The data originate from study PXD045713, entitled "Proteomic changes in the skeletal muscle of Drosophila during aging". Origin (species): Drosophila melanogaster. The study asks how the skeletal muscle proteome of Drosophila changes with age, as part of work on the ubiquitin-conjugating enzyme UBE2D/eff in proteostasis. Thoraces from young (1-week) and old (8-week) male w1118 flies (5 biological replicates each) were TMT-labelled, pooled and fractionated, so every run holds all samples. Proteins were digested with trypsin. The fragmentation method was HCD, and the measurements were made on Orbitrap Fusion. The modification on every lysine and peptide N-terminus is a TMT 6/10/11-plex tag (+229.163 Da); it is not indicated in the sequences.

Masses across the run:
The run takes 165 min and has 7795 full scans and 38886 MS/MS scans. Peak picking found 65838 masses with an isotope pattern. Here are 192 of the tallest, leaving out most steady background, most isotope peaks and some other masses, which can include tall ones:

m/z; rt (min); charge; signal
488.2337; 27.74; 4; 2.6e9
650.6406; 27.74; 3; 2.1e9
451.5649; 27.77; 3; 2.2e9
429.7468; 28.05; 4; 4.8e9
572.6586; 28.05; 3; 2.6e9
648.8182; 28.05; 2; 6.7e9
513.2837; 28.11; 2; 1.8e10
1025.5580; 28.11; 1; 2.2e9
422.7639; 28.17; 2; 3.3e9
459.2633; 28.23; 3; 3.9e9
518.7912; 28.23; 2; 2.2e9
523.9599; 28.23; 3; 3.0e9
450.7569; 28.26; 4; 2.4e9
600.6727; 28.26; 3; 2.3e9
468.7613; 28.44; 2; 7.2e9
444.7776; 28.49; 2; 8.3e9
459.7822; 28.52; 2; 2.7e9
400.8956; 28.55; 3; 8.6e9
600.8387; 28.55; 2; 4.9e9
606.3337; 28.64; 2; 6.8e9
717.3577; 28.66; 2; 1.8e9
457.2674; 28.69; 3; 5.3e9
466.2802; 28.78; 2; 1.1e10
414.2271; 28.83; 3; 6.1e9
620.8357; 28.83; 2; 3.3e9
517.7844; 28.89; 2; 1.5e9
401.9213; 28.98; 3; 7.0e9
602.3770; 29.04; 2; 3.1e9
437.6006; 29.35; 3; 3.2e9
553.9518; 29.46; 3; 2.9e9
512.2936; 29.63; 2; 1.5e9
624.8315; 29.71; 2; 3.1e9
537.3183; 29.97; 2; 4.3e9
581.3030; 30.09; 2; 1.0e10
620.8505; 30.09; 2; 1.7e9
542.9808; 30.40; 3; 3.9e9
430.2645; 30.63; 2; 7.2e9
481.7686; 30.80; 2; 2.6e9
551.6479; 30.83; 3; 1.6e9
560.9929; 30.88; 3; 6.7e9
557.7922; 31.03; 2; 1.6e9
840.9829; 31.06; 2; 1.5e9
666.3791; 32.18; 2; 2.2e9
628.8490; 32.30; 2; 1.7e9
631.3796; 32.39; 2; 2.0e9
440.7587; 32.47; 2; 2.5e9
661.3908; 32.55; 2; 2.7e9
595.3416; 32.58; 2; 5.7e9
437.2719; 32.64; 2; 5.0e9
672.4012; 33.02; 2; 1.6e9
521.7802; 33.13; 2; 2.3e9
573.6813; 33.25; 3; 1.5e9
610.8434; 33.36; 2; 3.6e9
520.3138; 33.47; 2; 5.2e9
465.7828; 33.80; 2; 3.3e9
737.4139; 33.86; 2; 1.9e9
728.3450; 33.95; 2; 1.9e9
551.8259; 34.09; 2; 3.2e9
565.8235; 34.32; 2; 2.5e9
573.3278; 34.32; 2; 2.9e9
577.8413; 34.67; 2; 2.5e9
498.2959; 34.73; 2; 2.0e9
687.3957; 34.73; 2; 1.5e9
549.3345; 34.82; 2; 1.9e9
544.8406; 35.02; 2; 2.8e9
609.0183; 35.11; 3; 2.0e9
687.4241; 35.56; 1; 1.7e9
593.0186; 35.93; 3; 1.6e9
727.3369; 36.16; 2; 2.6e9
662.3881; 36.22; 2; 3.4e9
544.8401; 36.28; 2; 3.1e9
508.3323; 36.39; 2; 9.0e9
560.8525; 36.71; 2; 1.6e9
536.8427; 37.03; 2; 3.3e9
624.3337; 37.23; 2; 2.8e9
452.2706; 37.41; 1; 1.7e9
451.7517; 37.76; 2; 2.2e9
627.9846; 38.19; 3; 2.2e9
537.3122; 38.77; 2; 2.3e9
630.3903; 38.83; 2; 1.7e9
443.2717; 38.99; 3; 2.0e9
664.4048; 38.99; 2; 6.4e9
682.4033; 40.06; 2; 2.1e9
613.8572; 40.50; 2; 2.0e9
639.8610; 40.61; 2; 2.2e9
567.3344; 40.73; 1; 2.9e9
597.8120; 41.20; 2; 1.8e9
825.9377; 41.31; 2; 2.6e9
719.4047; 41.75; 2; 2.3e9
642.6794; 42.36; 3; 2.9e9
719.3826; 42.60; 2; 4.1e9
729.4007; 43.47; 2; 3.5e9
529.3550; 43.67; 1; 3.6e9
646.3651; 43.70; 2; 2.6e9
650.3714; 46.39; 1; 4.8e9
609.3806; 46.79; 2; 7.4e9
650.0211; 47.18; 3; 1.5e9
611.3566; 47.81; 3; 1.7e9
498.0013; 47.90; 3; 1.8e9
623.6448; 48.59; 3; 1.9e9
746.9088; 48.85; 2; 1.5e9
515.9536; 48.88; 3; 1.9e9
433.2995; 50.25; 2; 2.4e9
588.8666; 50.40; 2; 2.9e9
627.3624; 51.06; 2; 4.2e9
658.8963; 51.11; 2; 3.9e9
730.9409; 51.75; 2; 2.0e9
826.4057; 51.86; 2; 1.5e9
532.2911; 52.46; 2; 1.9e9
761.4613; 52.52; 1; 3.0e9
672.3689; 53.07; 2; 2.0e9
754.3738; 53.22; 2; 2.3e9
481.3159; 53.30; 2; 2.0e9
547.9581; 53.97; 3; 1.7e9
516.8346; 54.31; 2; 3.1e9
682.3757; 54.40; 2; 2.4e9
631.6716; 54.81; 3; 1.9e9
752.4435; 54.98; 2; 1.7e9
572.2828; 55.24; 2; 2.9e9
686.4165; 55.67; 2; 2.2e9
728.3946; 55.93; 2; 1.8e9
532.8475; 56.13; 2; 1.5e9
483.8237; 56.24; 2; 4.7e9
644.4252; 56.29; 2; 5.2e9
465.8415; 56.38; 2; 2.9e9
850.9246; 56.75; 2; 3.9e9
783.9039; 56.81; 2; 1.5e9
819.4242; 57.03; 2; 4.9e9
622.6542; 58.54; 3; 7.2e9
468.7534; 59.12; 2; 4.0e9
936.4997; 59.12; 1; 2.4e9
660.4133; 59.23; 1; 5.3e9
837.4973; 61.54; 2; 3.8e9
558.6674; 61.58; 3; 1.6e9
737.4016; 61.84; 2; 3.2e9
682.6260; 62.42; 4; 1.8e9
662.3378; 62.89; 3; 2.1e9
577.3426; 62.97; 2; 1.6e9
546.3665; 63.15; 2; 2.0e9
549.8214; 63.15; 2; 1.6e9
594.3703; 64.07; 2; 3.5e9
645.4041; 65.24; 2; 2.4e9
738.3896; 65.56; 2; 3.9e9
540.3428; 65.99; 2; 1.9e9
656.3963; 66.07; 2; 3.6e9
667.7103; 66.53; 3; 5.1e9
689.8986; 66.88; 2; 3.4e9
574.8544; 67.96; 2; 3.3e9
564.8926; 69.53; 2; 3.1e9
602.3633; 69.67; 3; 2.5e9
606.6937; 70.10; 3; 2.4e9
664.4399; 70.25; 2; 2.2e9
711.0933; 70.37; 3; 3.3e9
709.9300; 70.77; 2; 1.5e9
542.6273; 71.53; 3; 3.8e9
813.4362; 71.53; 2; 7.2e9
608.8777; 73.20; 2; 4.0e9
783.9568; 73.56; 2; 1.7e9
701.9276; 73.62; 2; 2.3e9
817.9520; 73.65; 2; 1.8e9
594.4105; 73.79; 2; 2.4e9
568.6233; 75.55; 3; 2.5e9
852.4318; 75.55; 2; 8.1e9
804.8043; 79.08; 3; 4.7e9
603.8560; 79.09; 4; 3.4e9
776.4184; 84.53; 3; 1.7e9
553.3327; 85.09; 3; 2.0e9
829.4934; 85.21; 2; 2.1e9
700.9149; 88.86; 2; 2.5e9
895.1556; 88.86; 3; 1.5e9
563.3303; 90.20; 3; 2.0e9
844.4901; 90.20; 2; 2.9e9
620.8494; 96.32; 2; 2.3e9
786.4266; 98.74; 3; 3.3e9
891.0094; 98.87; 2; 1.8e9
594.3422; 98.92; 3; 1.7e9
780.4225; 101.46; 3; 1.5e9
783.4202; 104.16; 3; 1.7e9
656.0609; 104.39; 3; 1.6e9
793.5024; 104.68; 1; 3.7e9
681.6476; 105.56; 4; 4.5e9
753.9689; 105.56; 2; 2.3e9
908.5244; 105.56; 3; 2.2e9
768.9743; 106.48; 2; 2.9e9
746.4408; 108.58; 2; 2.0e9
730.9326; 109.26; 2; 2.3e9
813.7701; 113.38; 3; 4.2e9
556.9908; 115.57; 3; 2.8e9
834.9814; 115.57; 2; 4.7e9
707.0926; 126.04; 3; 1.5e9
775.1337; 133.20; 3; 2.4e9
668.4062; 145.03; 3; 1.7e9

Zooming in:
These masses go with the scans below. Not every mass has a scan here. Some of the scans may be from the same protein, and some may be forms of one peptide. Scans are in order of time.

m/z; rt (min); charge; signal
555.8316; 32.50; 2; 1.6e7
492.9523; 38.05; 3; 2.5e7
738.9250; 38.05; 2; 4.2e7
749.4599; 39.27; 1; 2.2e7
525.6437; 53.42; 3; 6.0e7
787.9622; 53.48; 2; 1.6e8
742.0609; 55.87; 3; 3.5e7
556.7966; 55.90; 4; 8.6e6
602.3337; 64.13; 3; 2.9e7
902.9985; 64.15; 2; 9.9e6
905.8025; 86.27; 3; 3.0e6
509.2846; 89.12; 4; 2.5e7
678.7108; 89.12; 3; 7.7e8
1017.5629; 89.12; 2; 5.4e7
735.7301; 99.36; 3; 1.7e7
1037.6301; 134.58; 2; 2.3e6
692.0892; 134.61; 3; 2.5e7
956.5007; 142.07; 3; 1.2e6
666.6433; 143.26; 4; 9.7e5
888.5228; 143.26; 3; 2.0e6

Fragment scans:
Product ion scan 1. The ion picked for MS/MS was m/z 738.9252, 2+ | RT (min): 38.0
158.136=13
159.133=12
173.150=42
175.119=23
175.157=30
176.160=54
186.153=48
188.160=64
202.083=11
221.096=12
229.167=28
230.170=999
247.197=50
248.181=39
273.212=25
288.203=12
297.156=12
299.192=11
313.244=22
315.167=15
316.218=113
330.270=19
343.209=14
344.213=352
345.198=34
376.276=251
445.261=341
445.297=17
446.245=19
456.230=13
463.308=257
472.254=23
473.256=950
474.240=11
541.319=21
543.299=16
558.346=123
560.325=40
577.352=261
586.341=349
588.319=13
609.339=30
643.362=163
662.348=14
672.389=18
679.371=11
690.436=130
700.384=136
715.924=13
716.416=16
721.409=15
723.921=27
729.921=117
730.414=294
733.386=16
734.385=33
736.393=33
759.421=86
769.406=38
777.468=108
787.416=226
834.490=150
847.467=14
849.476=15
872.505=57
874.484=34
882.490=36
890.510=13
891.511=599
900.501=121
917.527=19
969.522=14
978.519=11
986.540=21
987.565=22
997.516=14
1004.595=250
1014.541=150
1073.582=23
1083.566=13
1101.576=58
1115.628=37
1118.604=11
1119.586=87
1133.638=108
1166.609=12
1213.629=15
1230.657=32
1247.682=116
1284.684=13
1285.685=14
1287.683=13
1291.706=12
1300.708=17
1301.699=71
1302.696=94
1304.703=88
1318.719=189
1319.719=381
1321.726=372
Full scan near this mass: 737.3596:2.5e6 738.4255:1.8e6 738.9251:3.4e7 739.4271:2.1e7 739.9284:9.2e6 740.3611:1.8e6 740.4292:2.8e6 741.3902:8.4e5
Putative peptide: NEIGGSLNSK
Confidence: almost certain
Source protein: RE24907p (Saf-B, Q8IGV1)
Peak labels:
NS internal 202.083
cleaved tag 230.170
SLN-H2O internal 297.156
SLN internal 315.167
a1 316.218
b1 344.213
y1 376.276
a2 445.261
y2-H2O 445.297
b2-NH3 456.230
y2 463.308
b2 473.256
a3 558.346
y3-NH3 560.325
y3 577.352
b3 586.341
b4 643.362
a5 672.389
y4 690.436
b5 700.384
parent-H2O++ 729.921
parent-NH3++ 730.414
a6 759.421
b6-H2O 769.406
y5 777.468
b6 787.416
y6 834.490
a7 872.505
y7-NH3 874.484
b7-H2O 882.490
y7 891.511
b7 900.501
y8-NH3 987.565
b8-NH3 997.516
y8 1004.595
b8 1014.541
a9 1073.582
b9-H2O 1083.566
b9 1101.576
y9-H2O 1115.628
y9 1133.638

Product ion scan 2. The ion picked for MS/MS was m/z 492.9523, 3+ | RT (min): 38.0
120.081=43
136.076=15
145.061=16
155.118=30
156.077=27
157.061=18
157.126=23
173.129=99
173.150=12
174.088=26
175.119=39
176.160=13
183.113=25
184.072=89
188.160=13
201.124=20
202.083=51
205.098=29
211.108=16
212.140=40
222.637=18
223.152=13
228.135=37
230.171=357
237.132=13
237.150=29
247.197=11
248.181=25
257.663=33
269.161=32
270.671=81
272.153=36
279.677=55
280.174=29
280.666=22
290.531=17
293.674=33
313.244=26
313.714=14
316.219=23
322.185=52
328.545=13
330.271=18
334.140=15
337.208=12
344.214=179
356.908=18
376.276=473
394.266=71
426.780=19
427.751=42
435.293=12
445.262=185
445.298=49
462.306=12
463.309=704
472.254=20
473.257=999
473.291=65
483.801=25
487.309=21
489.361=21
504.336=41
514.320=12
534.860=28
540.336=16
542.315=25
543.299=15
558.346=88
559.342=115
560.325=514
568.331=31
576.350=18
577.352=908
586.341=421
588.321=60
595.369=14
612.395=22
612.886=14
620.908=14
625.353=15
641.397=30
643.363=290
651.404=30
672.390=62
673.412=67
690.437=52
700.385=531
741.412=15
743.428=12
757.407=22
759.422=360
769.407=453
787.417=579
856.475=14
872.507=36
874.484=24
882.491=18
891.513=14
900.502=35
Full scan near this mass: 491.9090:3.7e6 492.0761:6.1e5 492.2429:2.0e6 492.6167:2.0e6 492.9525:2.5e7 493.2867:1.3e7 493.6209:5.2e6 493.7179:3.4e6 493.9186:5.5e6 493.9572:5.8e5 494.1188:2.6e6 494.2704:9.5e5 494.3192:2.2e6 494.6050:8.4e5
The same neutral mass as scan 1, in a different charge state and at about the same time. The peaks in common include scan 1's b5, b6, b7, y1, y2, y3, y4 and y7.
Putative peptide: NEIGGSLNSK
Confidence: almost certain
Source protein: RE24907p (Saf-B, Q8IGV1)
Peak labels:
GS internal 145.061
SL-CO internal 173.129
NS-CO internal 174.088
SL-H2O internal 183.113
NS-H2O internal 184.072
SL internal 201.124
NS internal 202.083
y2-H2O++ 223.152
LN internal 228.135
cleaved tag 230.171
y3-H2O++ 280.174
y3-NH3++ 280.666
a1 316.219
y4-NH3++ 337.208
b1 344.214
y1 376.276
a2 445.262
y2-H2O 445.298
y2 463.309
b2 473.257
a3 558.346
y3-H2O 559.342
y3-NH3 560.325
b3-H2O 568.331
y3 577.352
b3 586.341
b4-H2O 625.353
b4 643.363
a5 672.390
y4-NH3 673.412
y4 690.437
b5 700.385
a6 759.422
b6-H2O 769.407
b6 787.417
a7 872.507
y7-NH3 874.484
b7-H2O 882.491
y7 891.513
b7 900.502

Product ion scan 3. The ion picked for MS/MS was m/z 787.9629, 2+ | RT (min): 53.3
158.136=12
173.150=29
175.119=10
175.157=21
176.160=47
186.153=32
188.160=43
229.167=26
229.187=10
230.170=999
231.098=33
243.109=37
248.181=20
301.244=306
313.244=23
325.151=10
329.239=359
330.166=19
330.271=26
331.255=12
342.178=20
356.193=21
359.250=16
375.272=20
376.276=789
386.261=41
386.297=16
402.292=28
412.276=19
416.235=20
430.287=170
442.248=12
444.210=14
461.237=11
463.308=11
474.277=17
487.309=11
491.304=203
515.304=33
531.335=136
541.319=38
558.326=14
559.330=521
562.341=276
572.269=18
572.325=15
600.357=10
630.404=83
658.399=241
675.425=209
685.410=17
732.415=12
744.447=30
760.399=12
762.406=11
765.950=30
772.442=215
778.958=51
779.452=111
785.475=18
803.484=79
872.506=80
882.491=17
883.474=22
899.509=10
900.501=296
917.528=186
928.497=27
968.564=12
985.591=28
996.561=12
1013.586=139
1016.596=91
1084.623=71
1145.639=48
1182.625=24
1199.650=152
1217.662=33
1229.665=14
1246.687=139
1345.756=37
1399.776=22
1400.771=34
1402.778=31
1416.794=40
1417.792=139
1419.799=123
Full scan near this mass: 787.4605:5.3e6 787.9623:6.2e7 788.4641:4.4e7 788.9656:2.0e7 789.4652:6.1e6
Putative peptide: VTEVNQLADK
Confidence: almost certain
Source protein: Spectrin alpha chain (alpha-Spec, P13395)
Peak labels:
cleaved tag 230.170
TE internal 231.098
NQ internal 243.109
a1 301.244
b1 329.239
TEV internal 330.166
VNQ internal 342.178
NQL internal 356.193
y1-NH3 359.250
y1 376.276
a2 402.292
b2-H2O 412.276
b2 430.287
TEVN internal 444.210
y2-NH3 474.277
y2 491.304
a3 531.335
b3-H2O 541.319
b3 559.330
y3 562.341
a4 630.404
b4 658.399
y4 675.425
a5 744.447
b5 772.442
parent-H2O++ 778.958
parent-NH3++ 779.452
y5-H2O 785.475
y5 803.484
a6 872.506
b6-H2O 882.491
b6-NH3 883.474
y6-H2O 899.509
b6 900.501
y6 917.528
a7 985.591
b7-NH3 996.561
b7 1013.586
y7 1016.596
b8 1084.623
y8 1145.639
b9-NH3 1182.625
b9 1199.650
y9-NH3 1229.665
y9 1246.687

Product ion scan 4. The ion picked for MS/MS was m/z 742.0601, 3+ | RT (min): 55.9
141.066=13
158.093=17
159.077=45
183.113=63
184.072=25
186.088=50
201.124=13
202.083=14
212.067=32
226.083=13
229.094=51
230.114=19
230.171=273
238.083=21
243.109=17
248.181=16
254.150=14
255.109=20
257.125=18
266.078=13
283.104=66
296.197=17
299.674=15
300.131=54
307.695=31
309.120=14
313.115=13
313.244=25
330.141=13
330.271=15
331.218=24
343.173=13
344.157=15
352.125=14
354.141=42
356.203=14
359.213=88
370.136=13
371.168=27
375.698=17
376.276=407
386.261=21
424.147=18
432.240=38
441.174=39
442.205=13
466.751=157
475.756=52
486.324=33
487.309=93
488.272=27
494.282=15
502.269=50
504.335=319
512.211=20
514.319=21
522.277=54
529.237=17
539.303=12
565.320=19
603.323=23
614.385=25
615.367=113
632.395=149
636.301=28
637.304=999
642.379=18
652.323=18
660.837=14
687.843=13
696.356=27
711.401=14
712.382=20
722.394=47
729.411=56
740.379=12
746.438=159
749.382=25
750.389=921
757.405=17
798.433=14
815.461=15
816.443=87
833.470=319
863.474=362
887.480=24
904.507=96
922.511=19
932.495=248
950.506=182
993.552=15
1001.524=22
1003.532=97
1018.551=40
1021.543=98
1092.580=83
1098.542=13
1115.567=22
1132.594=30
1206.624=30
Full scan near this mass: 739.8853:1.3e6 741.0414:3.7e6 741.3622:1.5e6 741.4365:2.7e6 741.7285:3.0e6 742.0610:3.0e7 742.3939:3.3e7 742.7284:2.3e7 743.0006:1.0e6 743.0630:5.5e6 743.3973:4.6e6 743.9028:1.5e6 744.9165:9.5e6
Putative peptide: EYDIISAANNASNQQK
Confidence: almost certain
Source protein: Dynactin subunit 1 (DCTN1-p150, P13496)
Peak labels:
SA-H2O internal 141.066
AN-CO internal 158.093
SA internal 159.077
IS-H2O internal 183.113
SN-H2O internal 184.072
AN internal 186.088
IS internal 201.124
SN internal 202.083
NN internal 229.094
SAA internal 230.114
cleaved tag 230.171
NQ internal 243.109
QQ internal 257.125
ANN internal 300.131
SNQ internal 330.141
a1 331.218
SAAN internal 344.157
b1 359.213
NQQ internal 371.168
y1 376.276
y2-H2O 486.324
y2-NH3 487.309
a2 494.282
y2 504.335
b2 522.277
y3-H2O 614.385
y3-NH3 615.367
y3 632.395
b3 637.304
a4 722.394
y4-NH3 729.411
y4 746.438
b4 750.389
y5-H2O 815.461
y5-NH3 816.443
y5 833.470
b5 863.474
y6-NH3 887.480
y6 904.507
a6 922.511
b6-H2O 932.495
b6 950.506
a7 993.552
y7-NH3 1001.524
b7-H2O 1003.532
y7 1018.551
b7 1021.543
b8 1092.580
y8-NH3 1115.567
y8 1132.594
b9 1206.624

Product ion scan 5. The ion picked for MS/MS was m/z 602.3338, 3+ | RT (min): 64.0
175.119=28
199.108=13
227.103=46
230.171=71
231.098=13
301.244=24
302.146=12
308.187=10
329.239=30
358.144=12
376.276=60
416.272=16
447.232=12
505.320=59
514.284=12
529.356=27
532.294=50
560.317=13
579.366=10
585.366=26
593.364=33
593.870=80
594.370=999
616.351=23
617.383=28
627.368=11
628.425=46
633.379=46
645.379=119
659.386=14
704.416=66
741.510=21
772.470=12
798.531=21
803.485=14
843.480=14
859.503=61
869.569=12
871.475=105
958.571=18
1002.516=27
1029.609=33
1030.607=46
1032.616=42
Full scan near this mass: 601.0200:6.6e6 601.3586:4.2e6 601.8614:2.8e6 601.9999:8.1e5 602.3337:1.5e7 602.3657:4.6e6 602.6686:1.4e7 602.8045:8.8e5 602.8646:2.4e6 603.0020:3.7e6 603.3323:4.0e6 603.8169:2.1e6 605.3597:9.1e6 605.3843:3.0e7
Putative peptide: AGSSLPEMVAQEK
Confidence: almost certain
Source protein: Dynactin subunit 1 (DCTN1-p150, P13496)
Peak labels:
cleaved tag 230.171
y3-H2O++ 308.187
PEM internal 358.144
y1 376.276
y2 505.320
b4-H2O 514.284
b4 532.294
y3-NH3 616.351
a5 617.383
b5-H2O 627.368
y3 633.379
b5 645.379
y4 704.416
y5 803.485
a7 843.480
b7 871.475
b8 1002.516

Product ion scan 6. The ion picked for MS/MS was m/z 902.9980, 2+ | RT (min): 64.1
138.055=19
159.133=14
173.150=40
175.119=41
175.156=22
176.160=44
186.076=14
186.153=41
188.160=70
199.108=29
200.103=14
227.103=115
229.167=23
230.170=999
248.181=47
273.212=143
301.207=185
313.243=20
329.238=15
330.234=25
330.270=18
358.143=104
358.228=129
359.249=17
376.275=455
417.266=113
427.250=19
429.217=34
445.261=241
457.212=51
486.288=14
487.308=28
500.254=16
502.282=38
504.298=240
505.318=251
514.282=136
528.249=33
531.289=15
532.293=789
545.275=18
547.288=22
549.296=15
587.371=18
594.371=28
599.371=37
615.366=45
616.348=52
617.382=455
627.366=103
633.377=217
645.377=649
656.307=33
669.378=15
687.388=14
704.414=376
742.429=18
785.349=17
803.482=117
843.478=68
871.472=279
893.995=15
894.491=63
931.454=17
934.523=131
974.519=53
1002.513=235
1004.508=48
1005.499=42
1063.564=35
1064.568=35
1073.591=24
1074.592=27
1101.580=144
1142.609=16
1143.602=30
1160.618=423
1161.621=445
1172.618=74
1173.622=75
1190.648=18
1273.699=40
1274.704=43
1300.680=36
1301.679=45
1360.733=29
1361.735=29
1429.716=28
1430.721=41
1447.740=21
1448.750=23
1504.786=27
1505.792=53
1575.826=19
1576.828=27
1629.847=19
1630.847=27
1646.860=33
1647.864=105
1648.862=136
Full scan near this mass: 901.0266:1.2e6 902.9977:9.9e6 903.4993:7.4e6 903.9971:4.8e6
The same neutral mass as scan 5, in a different charge state and at about the same time. Recurring here: that scan's b5, b7, b8, y1, y2, y3, y4 and y5.
Putative peptide: AGSSLPEMVAQEK
Confidence: almost certain
Source protein: Dynactin subunit 1 (DCTN1-p150, P13496)
Peak labels:
PE-CO internal 199.108
AQ internal 200.103
PE internal 227.103
cleaved tag 230.170
a1 273.212
b1 301.207
a2 330.234
PEM internal 358.143
b2 358.228
y1-NH3 359.249
y1 376.275
a3 417.266
b3-H2O 427.250
b3 445.261
PEMV internal 457.212
y2-H2O 487.308
a4 504.298
y2 505.318
b4-H2O 514.282
PEMVA internal 528.249
b4 532.293
y3-H2O 615.366
y3-NH3 616.348
a5 617.382
b5-H2O 627.366
y3 633.377
b5 645.377
PEMVAQ internal 656.307
y4-NH3 687.388
y4 704.414
b6 742.429
y5 803.482
a7 843.478
b7 871.472
parent-H2O++ 893.995
parent-NH3++ 894.491
y6 934.523
a8 974.519
b8 1002.513
y7 1063.564
y7 M+1 1064.568
a9 1073.591
a9 M+1 1074.592
b9 1101.580
y8-H2O 1142.609
y8 1160.618
y8 M+1 1161.621
b10 1172.618
b10 M+1 1173.622
y9 1273.699
y9 M+1 1274.704
b11 1300.680
b11 M+1 1301.679
y10 1360.733
y10 M+1 1361.735
b12 1429.716
b12 M+1 1430.721
y12 1504.786

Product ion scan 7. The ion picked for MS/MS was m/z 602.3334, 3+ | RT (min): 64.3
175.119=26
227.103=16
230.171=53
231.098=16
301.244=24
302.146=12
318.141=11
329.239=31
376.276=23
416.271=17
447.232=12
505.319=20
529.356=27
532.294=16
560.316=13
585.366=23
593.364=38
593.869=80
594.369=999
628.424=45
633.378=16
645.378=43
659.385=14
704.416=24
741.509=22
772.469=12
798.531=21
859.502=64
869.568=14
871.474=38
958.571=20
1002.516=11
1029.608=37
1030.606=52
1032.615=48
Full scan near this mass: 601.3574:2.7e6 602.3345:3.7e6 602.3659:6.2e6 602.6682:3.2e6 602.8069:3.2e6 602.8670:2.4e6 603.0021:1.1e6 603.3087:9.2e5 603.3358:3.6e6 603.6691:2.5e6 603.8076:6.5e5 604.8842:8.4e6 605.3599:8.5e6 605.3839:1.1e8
Same precursor as scan 5 and at about the same time. Shared peaks include that scan's b4, b5, b7, b8, y1, y2, y3 and y4.
Putative peptide: AGSSLPEMVAQEK
Confidence: highly likely
Source protein: Dynactin subunit 1 (DCTN1-p150, P13496)
Peak labels:
cleaved tag 230.171
y1 376.276
y2 505.319
b4 532.294
y3 633.378
b5 645.378
y4 704.416
b7 871.474
b8 1002.516

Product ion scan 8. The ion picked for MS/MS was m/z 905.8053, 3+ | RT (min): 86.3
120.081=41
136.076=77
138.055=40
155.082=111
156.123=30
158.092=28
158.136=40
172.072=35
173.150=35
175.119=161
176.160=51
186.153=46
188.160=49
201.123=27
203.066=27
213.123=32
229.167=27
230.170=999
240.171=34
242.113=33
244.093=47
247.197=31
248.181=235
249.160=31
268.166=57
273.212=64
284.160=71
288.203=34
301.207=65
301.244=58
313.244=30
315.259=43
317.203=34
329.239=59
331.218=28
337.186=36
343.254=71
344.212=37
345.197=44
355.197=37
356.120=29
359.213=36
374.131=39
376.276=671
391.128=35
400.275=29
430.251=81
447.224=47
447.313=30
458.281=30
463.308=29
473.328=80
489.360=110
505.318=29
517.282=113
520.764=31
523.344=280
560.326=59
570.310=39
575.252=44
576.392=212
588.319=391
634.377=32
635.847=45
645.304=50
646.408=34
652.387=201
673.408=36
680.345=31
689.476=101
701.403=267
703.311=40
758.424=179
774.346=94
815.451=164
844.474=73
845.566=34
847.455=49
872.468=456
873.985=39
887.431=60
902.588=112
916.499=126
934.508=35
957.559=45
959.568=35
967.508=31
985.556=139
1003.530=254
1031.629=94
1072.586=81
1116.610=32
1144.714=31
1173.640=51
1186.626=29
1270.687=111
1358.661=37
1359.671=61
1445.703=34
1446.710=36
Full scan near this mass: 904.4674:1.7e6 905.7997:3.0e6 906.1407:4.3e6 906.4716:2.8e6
Putative peptide: AESAIGNISGGGDSPGLSTYEFK
Confidence: almost certain
Source protein: Dynactin subunit 1 (DCTN1-p150, P13496)
Peak labels:
immonium F 120.081
immonium Y 136.076
PG internal 155.082
GN internal 172.072
IS internal 201.123
DS internal 203.066
cleaved tag 230.170
SPG internal 242.113
PGL internal 268.166
a1 273.212
b1 301.207
SPGL internal 355.197
y1 376.276
b2 430.251
b3 517.282
y2 523.344
a4 560.326
b4-H2O 570.310
b4 588.319
y3-H2O 634.377
y9++ 635.847
y3 652.387
a5 673.408
b5 701.403
b6 758.424
y4 815.451
a7 844.474
b7 872.468
y5 916.499
a8 957.559
b8 985.556
y6 1003.530
b9 1072.586
y7 1116.610
y8 1173.640
b11 1186.626
y9 1270.687
b14 1445.703
b14 M+1 1446.710

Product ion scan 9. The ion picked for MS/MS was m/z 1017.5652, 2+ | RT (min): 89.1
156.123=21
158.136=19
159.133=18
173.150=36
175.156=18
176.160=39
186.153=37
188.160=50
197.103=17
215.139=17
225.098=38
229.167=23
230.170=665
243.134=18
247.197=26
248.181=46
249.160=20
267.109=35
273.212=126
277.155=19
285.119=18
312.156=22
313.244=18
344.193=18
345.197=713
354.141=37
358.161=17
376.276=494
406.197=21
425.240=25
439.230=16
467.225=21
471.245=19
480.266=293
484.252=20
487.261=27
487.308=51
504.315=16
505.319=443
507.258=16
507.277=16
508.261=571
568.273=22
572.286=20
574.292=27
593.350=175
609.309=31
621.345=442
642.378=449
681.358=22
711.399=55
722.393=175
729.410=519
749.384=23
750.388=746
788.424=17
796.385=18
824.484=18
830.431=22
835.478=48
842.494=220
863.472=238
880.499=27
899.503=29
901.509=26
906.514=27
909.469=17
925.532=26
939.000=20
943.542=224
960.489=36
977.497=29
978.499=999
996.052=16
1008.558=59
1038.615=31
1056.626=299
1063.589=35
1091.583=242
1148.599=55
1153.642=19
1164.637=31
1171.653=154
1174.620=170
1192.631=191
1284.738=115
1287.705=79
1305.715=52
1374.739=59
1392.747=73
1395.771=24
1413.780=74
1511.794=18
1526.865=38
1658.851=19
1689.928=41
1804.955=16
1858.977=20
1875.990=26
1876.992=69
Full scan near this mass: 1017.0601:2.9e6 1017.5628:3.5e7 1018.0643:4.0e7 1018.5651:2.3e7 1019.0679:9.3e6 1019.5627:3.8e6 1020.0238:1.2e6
Putative peptide: DYLELDLTLSHEK
Confidence: almost certain
Source protein: Reticulon-like protein (Rtnl1, E1JHT6)
Peak labels:
SH-CO internal 197.103
LT internal 215.139
SH internal 225.098
cleaved tag 230.170
LE internal 243.134
YL-CO internal 249.160
HE internal 267.109
YL internal 277.155
b1 345.197
SHE internal 354.141
ELD internal 358.161
y1 376.276
YLE internal 406.197
TLSH internal 439.230
LSHE internal 467.225
LELD internal 471.245
a2 480.266
y2-H2O 487.308
y2 505.319
b2 508.261
a3 593.350
b3 621.345
y3 642.378
y4-H2O 711.399
a4 722.393
y4 729.410
b4 750.388
y5-H2O 824.484
a5 835.478
y5 842.494
b5 863.472
y6-H2O 925.532
y6 943.542
b6-H2O 960.489
b6 978.499
parent-H2O++ 1008.558
y7-H2O 1038.615
y7 1056.626
a7 1063.589
b7 1091.583
y8-H2O 1153.642
a8 1164.637
y8 1171.653
b8-H2O 1174.620
b8 1192.631
y9 1284.738
b9-H2O 1287.705
b9 1305.715
b10-H2O 1374.739
b10 1392.747
y10-H2O 1395.771
y10 1413.780
b11-H2O 1511.794
y11 1526.865
b12 1658.851
y12 1689.928

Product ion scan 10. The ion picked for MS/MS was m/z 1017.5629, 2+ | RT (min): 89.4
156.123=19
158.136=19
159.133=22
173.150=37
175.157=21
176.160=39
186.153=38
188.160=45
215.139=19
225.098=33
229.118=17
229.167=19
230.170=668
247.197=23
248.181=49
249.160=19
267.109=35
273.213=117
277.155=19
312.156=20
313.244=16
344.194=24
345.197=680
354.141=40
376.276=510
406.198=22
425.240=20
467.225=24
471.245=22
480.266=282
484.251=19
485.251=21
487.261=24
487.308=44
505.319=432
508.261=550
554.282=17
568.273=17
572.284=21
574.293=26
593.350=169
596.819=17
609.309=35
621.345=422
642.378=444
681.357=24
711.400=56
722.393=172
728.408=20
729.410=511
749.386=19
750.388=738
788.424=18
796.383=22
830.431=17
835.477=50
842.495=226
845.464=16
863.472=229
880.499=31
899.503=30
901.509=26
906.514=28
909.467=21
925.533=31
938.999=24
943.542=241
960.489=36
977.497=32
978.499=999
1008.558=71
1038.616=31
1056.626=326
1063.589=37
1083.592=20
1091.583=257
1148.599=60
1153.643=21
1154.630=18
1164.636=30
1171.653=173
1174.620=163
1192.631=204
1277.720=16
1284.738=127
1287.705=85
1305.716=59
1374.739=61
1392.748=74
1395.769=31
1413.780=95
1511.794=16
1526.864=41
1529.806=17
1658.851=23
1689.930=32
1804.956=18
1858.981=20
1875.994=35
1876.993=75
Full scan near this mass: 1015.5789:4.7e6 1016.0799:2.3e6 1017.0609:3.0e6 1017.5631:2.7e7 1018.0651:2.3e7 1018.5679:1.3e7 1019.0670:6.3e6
The same precursor as scan 9 and at about the same time. Shared peaks include that scan's y5, y6, y7, y8, y9, y10, y11 and y12.
Putative peptide: DYLELDLTLSHEK
Confidence: almost certain
Source protein: Reticulon-like protein (Rtnl1, E1JHT6)
Peak labels:
LT internal 215.139
SH internal 225.098
LD internal 229.118
cleaved tag 230.170
YL-CO internal 249.160
HE internal 267.109
YL internal 277.155
b1 345.197
SHE internal 354.141
y1 376.276
YLE internal 406.198
LSHE internal 467.225
LELD internal 471.245
a2 480.266
y2-H2O 487.308
y2 505.319
b2 508.261
a3 593.350
b3 621.345
y3 642.378
y4-H2O 711.400
a4 722.393
y4 729.410
b4 750.388
a5 835.477
y5 842.495
y12++ 845.464
b5 863.472
y6-H2O 925.533
y6 943.542
b6-H2O 960.489
b6 978.499
parent-H2O++ 1008.558
y7-H2O 1038.616
y7 1056.626
a7 1063.589
b7 1091.583
y8-H2O 1153.643
y8-NH3 1154.630
a8 1164.636
y8 1171.653
b8-H2O 1174.620
b8 1192.631
a9 1277.720
y9 1284.738
b9-H2O 1287.705
b9 1305.716
b10-H2O 1374.739
b10 1392.748
y10-H2O 1395.769
y10 1413.780
b11-H2O 1511.794
y11 1526.864
b11 1529.806
b12 1658.851
y12 1689.930

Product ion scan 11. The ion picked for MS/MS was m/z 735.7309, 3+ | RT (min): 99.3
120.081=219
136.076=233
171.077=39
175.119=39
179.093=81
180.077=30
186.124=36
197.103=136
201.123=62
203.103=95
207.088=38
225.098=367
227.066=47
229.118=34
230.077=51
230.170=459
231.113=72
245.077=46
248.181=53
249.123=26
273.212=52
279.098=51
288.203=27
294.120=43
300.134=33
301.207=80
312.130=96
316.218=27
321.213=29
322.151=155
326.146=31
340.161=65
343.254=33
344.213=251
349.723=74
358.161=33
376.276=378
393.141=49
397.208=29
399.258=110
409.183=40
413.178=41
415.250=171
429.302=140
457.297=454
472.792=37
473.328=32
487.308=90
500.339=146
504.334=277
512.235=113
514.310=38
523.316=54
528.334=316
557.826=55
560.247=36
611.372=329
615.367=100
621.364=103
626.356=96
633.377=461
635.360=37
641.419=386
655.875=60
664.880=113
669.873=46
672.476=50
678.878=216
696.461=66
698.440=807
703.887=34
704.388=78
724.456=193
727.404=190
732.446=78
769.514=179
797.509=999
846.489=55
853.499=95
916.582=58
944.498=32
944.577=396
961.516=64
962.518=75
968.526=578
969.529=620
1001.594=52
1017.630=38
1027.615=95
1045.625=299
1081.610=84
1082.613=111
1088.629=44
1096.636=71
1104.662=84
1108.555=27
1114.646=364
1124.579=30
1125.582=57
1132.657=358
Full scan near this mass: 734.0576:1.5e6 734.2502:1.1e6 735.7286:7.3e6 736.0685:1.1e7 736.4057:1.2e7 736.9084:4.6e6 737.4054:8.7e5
Putative peptide: NLPGLEDIYDNVEQK
Confidence: almost certain
Source protein: FI16717p1 (CG4957-RA, H0RNF4)
Peak labels:
immonium Y 136.076
cleaved tag 230.170
a1 316.218
b1 344.213
LED internal 358.161
y1 376.276
YDN internal 393.141
PGLE internal 397.208
a2 429.302
b2 457.297
y2-NH3 487.308
y2 504.334
PGLED internal 512.235
b4 611.372
y3-H2O 615.367
y3 633.377
a5 696.461
b5 724.456
y4 732.446
y5 846.489
b6 853.499
y6 961.516
y6 M+1 962.518
b7 968.526
b7 M+1 969.529
b8 1081.610
b8 M+1 1082.613
y7 1124.579

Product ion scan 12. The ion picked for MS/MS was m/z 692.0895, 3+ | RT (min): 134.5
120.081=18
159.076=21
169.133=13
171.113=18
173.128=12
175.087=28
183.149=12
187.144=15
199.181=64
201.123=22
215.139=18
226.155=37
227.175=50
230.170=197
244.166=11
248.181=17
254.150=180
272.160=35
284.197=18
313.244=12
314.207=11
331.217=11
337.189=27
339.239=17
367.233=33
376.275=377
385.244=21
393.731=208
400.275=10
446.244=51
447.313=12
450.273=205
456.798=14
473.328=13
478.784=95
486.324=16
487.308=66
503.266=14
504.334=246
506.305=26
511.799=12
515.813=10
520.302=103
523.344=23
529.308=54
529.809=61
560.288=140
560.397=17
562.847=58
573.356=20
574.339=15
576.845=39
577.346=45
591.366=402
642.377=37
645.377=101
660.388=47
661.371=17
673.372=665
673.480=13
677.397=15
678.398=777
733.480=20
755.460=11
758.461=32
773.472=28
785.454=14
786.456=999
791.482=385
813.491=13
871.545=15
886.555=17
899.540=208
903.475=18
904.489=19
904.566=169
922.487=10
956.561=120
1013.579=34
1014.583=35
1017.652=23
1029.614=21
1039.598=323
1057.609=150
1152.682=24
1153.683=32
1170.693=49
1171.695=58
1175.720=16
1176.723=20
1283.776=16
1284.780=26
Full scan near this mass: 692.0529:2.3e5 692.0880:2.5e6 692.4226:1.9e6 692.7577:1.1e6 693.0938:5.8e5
Putative peptide: TDGGILIGTLLLSSQK
Confidence: almost certain
Source protein: LP12049p (Dmel\CG5506, Q9VVM2)
Peak labels:
GT internal 159.076
GI internal 171.113
LS-CO internal 173.128
TL-CO internal 187.144
IL-CO internal 199.181
LS internal 201.123
TL internal 215.139
IL internal 227.175
cleaved tag 230.170
IGT-H2O internal 254.150
IGT internal 272.160
GIL internal 284.197
LLS internal 314.207
b1 331.217
y1 376.275
LIGT internal 385.244
b2 446.244
y2-H2O 486.324
y2-NH3 487.308
b3 503.266
y2 504.334
b4 560.288
y3-H2O 573.356
y3-NH3 574.339
y3 591.366
a5 645.377
y4-H2O 660.388
y4-NH3 661.371
b5 673.372
y4 678.398
a6 758.461
y5-H2O 773.472
b6 786.456
y5 791.482
a7 871.545
y6-H2O 886.555
b7 899.540
y6 904.566
b8 956.561
y7 1017.652
a9 1029.614
b9-H2O 1039.598
b9 1057.609
b10-H2O 1152.682
b10-H2O M+1 1153.683
b10 1170.693
b10 M+1 1171.695
y9 1175.720
y9 M+1 1176.723
b11 1283.776

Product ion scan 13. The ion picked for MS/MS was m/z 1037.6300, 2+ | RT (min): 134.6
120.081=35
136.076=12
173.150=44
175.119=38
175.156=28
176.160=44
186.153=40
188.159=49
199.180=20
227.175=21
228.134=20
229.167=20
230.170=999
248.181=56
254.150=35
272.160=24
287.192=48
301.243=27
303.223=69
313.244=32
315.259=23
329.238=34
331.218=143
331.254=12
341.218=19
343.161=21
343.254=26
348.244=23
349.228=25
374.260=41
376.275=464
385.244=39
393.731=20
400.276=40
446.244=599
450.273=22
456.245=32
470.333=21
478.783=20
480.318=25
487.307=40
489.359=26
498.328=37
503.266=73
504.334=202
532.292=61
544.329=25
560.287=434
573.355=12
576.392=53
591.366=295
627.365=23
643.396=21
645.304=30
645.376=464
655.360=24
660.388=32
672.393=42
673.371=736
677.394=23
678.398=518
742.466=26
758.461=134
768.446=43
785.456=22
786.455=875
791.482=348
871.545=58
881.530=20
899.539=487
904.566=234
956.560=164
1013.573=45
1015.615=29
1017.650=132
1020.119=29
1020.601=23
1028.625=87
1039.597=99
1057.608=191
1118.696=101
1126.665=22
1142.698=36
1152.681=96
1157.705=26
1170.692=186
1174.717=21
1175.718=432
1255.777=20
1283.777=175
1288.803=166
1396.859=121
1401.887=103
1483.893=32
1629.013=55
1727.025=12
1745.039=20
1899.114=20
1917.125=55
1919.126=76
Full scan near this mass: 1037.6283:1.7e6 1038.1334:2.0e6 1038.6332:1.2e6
Same neutral mass as scan 12, in a different charge state and at about the same time. Shared peaks include that scan's y1, y2, y3, y4, y5, y6, y7 and y9.
Putative peptide: TDGGILIGTLLLSSQK
Confidence: almost certain
Source protein: LP12049p (Dmel\CG5506, Q9VVM2)
Peak labels:
IL-CO internal 199.180
IL internal 227.175
GGI internal 228.134
cleaved tag 230.170
IGT-H2O internal 254.150
IGT internal 272.160
a1 303.223
b1 331.218
GGIL internal 341.218
DGGI internal 343.161
y1 376.275
LIGT internal 385.244
b2 446.244
y2-NH3 487.307
b3 503.266
y2 504.334
a4 532.292
b4 560.287
y3-H2O 573.355
y3 591.366
a5 645.376
b5-H2O 655.360
y4-H2O 660.388
b5 673.371
y4 678.398
a6 758.461
b6-H2O 768.446
b6 786.455
y5 791.482
a7 871.545
b7-H2O 881.530
b7 899.539
y6 904.566
b8 956.560
y7 1017.650
parent-H2O++ 1028.625
b9-H2O 1039.597
b9 1057.608
y8 1118.696
a10 1142.698
b10-H2O 1152.681
y9-H2O 1157.705
b10 1170.692
y9 1175.718
a11 1255.777
b11 1283.777
y10 1288.803
b12 1396.859
y11 1401.887
b13 1483.893
y14 1629.013
y15-NH3 1727.025

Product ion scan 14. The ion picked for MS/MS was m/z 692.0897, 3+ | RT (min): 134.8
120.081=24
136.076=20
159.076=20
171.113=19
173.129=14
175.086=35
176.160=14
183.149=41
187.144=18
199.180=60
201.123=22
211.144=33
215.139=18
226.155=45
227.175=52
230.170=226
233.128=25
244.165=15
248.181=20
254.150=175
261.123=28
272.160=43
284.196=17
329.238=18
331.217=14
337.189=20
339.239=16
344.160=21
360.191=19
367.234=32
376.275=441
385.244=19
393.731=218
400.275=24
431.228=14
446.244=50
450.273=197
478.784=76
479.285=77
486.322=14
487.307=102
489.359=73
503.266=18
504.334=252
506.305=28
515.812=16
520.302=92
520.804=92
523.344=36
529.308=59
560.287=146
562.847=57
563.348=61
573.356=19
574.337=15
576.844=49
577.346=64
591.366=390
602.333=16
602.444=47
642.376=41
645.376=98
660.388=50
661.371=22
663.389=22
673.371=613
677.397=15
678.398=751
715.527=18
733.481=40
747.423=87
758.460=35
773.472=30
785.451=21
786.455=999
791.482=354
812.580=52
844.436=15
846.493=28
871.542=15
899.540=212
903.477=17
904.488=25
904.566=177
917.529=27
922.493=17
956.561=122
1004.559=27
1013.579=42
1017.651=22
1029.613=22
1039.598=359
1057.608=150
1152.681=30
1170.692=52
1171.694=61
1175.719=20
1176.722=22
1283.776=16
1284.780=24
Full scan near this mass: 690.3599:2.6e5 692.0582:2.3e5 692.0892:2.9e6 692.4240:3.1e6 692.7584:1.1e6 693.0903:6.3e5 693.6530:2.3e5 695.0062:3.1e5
Same precursor as scan 12 and at about the same time. Recurring here: that scan's y1, y2, y3, y4, y5, y6, y7 and y9.
Putative peptide: TDGGILIGTLLLSSQK
Confidence: almost certain
Source protein: LP12049p (Dmel\CG5506, Q9VVM2)
Peak labels:
GT internal 159.076
GI internal 171.113
LS-CO internal 173.129
TL-CO internal 187.144
IL-CO internal 199.180
LS internal 201.123
TL internal 215.139
IL internal 227.175
cleaved tag 230.170
IGT-H2O internal 254.150
IGT internal 272.160
GIL internal 284.196
b1 331.217
y1 376.275
LIGT internal 385.244
b2 446.244
y2-H2O 486.322
y2-NH3 487.307
b3 503.266
y2 504.334
b4 560.287
y3-H2O 573.356
y3-NH3 574.337
y3 591.366
a5 645.376
y4-H2O 660.388
y4-NH3 661.371
b5 673.371
y4 678.398
a6 758.460
y5-H2O 773.472
b6 786.455
y5 791.482
a7 871.542
b7 899.540
y6 904.566
b8 956.561
y7 1017.651
a9 1029.613
b9-H2O 1039.598
b9 1057.608
b10-H2O 1152.681
b10 1170.692
b10 M+1 1171.694
y9 1175.719
y9 M+1 1176.722
b11 1283.776
b11 M+1 1284.780

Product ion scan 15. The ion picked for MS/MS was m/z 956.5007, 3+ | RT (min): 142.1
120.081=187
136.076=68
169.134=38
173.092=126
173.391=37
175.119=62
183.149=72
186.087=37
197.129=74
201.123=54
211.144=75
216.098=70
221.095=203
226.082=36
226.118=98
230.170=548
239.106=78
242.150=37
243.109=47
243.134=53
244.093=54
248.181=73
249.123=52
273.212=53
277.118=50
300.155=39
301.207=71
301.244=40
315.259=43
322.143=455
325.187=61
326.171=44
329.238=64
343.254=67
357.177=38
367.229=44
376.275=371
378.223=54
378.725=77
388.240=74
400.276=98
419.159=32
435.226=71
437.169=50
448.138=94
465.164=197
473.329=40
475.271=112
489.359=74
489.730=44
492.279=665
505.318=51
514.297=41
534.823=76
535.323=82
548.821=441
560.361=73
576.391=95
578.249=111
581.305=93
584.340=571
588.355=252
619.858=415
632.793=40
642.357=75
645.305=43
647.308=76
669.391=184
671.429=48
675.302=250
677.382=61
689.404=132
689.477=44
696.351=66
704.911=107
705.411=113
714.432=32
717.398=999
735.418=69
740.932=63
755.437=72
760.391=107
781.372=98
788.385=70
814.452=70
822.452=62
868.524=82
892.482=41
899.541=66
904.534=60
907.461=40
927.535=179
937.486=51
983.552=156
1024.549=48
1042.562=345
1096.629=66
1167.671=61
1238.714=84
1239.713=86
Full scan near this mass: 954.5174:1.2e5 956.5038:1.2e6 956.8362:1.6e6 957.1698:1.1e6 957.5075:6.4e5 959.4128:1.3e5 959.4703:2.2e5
Putative peptide: HFQLLDLAAVAAAAAATASSGQSQNAGP
Confidence: highly likely
Source protein: Suppressor of variegation 2-10, isoform I (Su(var)2-10, A1Z7P5)
Peak labels:
immonium F 120.081
y2 173.092
y3-H2O 226.118
cleaved tag 230.170
AAV internal 242.150
NAG internal 243.109
DLA internal 300.155
b1 367.229
b4++ 378.223
b6++ 492.279
b2 514.297
b7++ 548.821
b8++ 584.340
b9++ 619.858
b3 642.357
b10++ 669.391
b11++ 704.911
b11++ M+1 705.411
b4 755.437
b5 868.524
b6 983.552
b7 1096.629
b8 1167.671
b9 1238.714
b9 M+1 1239.713

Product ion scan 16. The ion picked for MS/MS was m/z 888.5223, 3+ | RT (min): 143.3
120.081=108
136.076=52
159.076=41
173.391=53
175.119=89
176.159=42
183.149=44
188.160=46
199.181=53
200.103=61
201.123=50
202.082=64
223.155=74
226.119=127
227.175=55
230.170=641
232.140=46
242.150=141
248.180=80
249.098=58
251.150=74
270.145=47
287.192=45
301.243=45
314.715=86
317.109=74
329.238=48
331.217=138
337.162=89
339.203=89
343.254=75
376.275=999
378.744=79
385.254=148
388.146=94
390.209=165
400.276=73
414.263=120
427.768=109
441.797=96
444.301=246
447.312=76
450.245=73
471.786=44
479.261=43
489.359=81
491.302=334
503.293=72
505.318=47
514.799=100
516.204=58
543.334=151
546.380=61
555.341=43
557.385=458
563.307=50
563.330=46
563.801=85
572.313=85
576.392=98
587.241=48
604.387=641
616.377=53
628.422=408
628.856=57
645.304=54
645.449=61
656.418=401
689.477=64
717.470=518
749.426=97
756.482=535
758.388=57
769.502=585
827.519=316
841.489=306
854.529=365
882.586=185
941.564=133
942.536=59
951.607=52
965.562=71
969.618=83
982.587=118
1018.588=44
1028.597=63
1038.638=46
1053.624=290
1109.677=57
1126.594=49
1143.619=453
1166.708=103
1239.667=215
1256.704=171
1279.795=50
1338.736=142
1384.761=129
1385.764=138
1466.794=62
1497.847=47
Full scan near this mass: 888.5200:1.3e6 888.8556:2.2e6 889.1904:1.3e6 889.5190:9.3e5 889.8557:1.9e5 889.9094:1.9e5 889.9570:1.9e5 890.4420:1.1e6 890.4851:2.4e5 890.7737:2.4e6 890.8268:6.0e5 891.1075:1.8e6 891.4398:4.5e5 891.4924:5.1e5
Putative peptide: TLLAQANSDLQLIAQHLLDK
Confidence: almost certain
Source protein: Dynactin subunit 1 (DCTN1-p150, P13496)
Peak labels:
LL-CO internal 199.181
AQ internal 200.103
NS internal 202.082
HL-CO internal 223.155
LL internal 227.175
cleaved tag 230.170
LQ internal 242.150
HL internal 251.150
NSD internal 317.109
b1 331.217
AQH internal 337.162
y1 376.275
ANSD internal 388.146
y5++ 427.768
b2 444.301
IAQH internal 450.245
HLLD internal 479.261
y2 491.302
b3 557.385
y3 604.387
b4 628.422
y4 717.470
b5 756.482
b6 827.519
y5 854.529
b7 941.564
y6-NH3 965.562
y6 982.587
b8 1028.597
y7 1053.624
b9-NH3 1126.594
b9 1143.619
y8 1166.708
b10-NH3 1239.667
b10 1256.704
y9 1279.795
b11 1384.761
b11 M+1 1385.764
b12 1497.847

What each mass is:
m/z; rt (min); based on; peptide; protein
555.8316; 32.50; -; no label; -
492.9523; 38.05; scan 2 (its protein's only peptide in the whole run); NEIGGSLNSK; Saf-B (rests on one peptide)
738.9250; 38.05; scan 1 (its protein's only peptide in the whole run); NEIGGSLNSK; Saf-B (rests on one peptide)
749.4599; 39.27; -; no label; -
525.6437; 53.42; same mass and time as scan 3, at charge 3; VTEVNQLADK; alpha-Spec
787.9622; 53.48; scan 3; VTEVNQLADK; alpha-Spec
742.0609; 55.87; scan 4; EYDIISAANNASNQQK; DCTN1-p150
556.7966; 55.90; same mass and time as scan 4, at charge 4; EYDIISAANNASNQQK; DCTN1-p150
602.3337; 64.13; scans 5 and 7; AGSSLPEMVAQEK; DCTN1-p150
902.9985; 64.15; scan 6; AGSSLPEMVAQEK; DCTN1-p150
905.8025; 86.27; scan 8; AESAIGNISGGGDSPGLSTYEFK; DCTN1-p150
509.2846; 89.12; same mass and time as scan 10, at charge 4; DYLELDLTLSHEK; Rtnl1
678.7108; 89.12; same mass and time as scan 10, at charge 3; DYLELDLTLSHEK; Rtnl1
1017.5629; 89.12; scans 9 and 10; DYLELDLTLSHEK; Rtnl1
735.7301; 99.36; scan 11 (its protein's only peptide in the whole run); NLPGLEDIYDNVEQK; FI16717p1 (H0RNF4) (rests on one peptide)
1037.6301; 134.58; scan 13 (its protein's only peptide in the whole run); TDGGILIGTLLLSSQK; LP12049p (Q9VVM2) (rests on one peptide)
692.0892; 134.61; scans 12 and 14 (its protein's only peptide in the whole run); TDGGILIGTLLLSSQK; LP12049p (Q9VVM2) (rests on one peptide)
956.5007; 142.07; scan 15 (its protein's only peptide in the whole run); HFQLLDLAAVAAAAAATASSGQSQNAGP; Su(var)2-10 (rests on one peptide)
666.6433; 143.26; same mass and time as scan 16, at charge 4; TLLAQANSDLQLIAQHLLDK; DCTN1-p150
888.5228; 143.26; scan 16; TLLAQANSDLQLIAQHLLDK; DCTN1-p150

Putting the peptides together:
- Scans 4, 5, 6, 7, 8 and 16: 4 peptides of Dynactin subunit 1 (DCTN1-p150, P13496). These scans cover residues 362-384, 713-725 and 922-957 of its 1265 residues.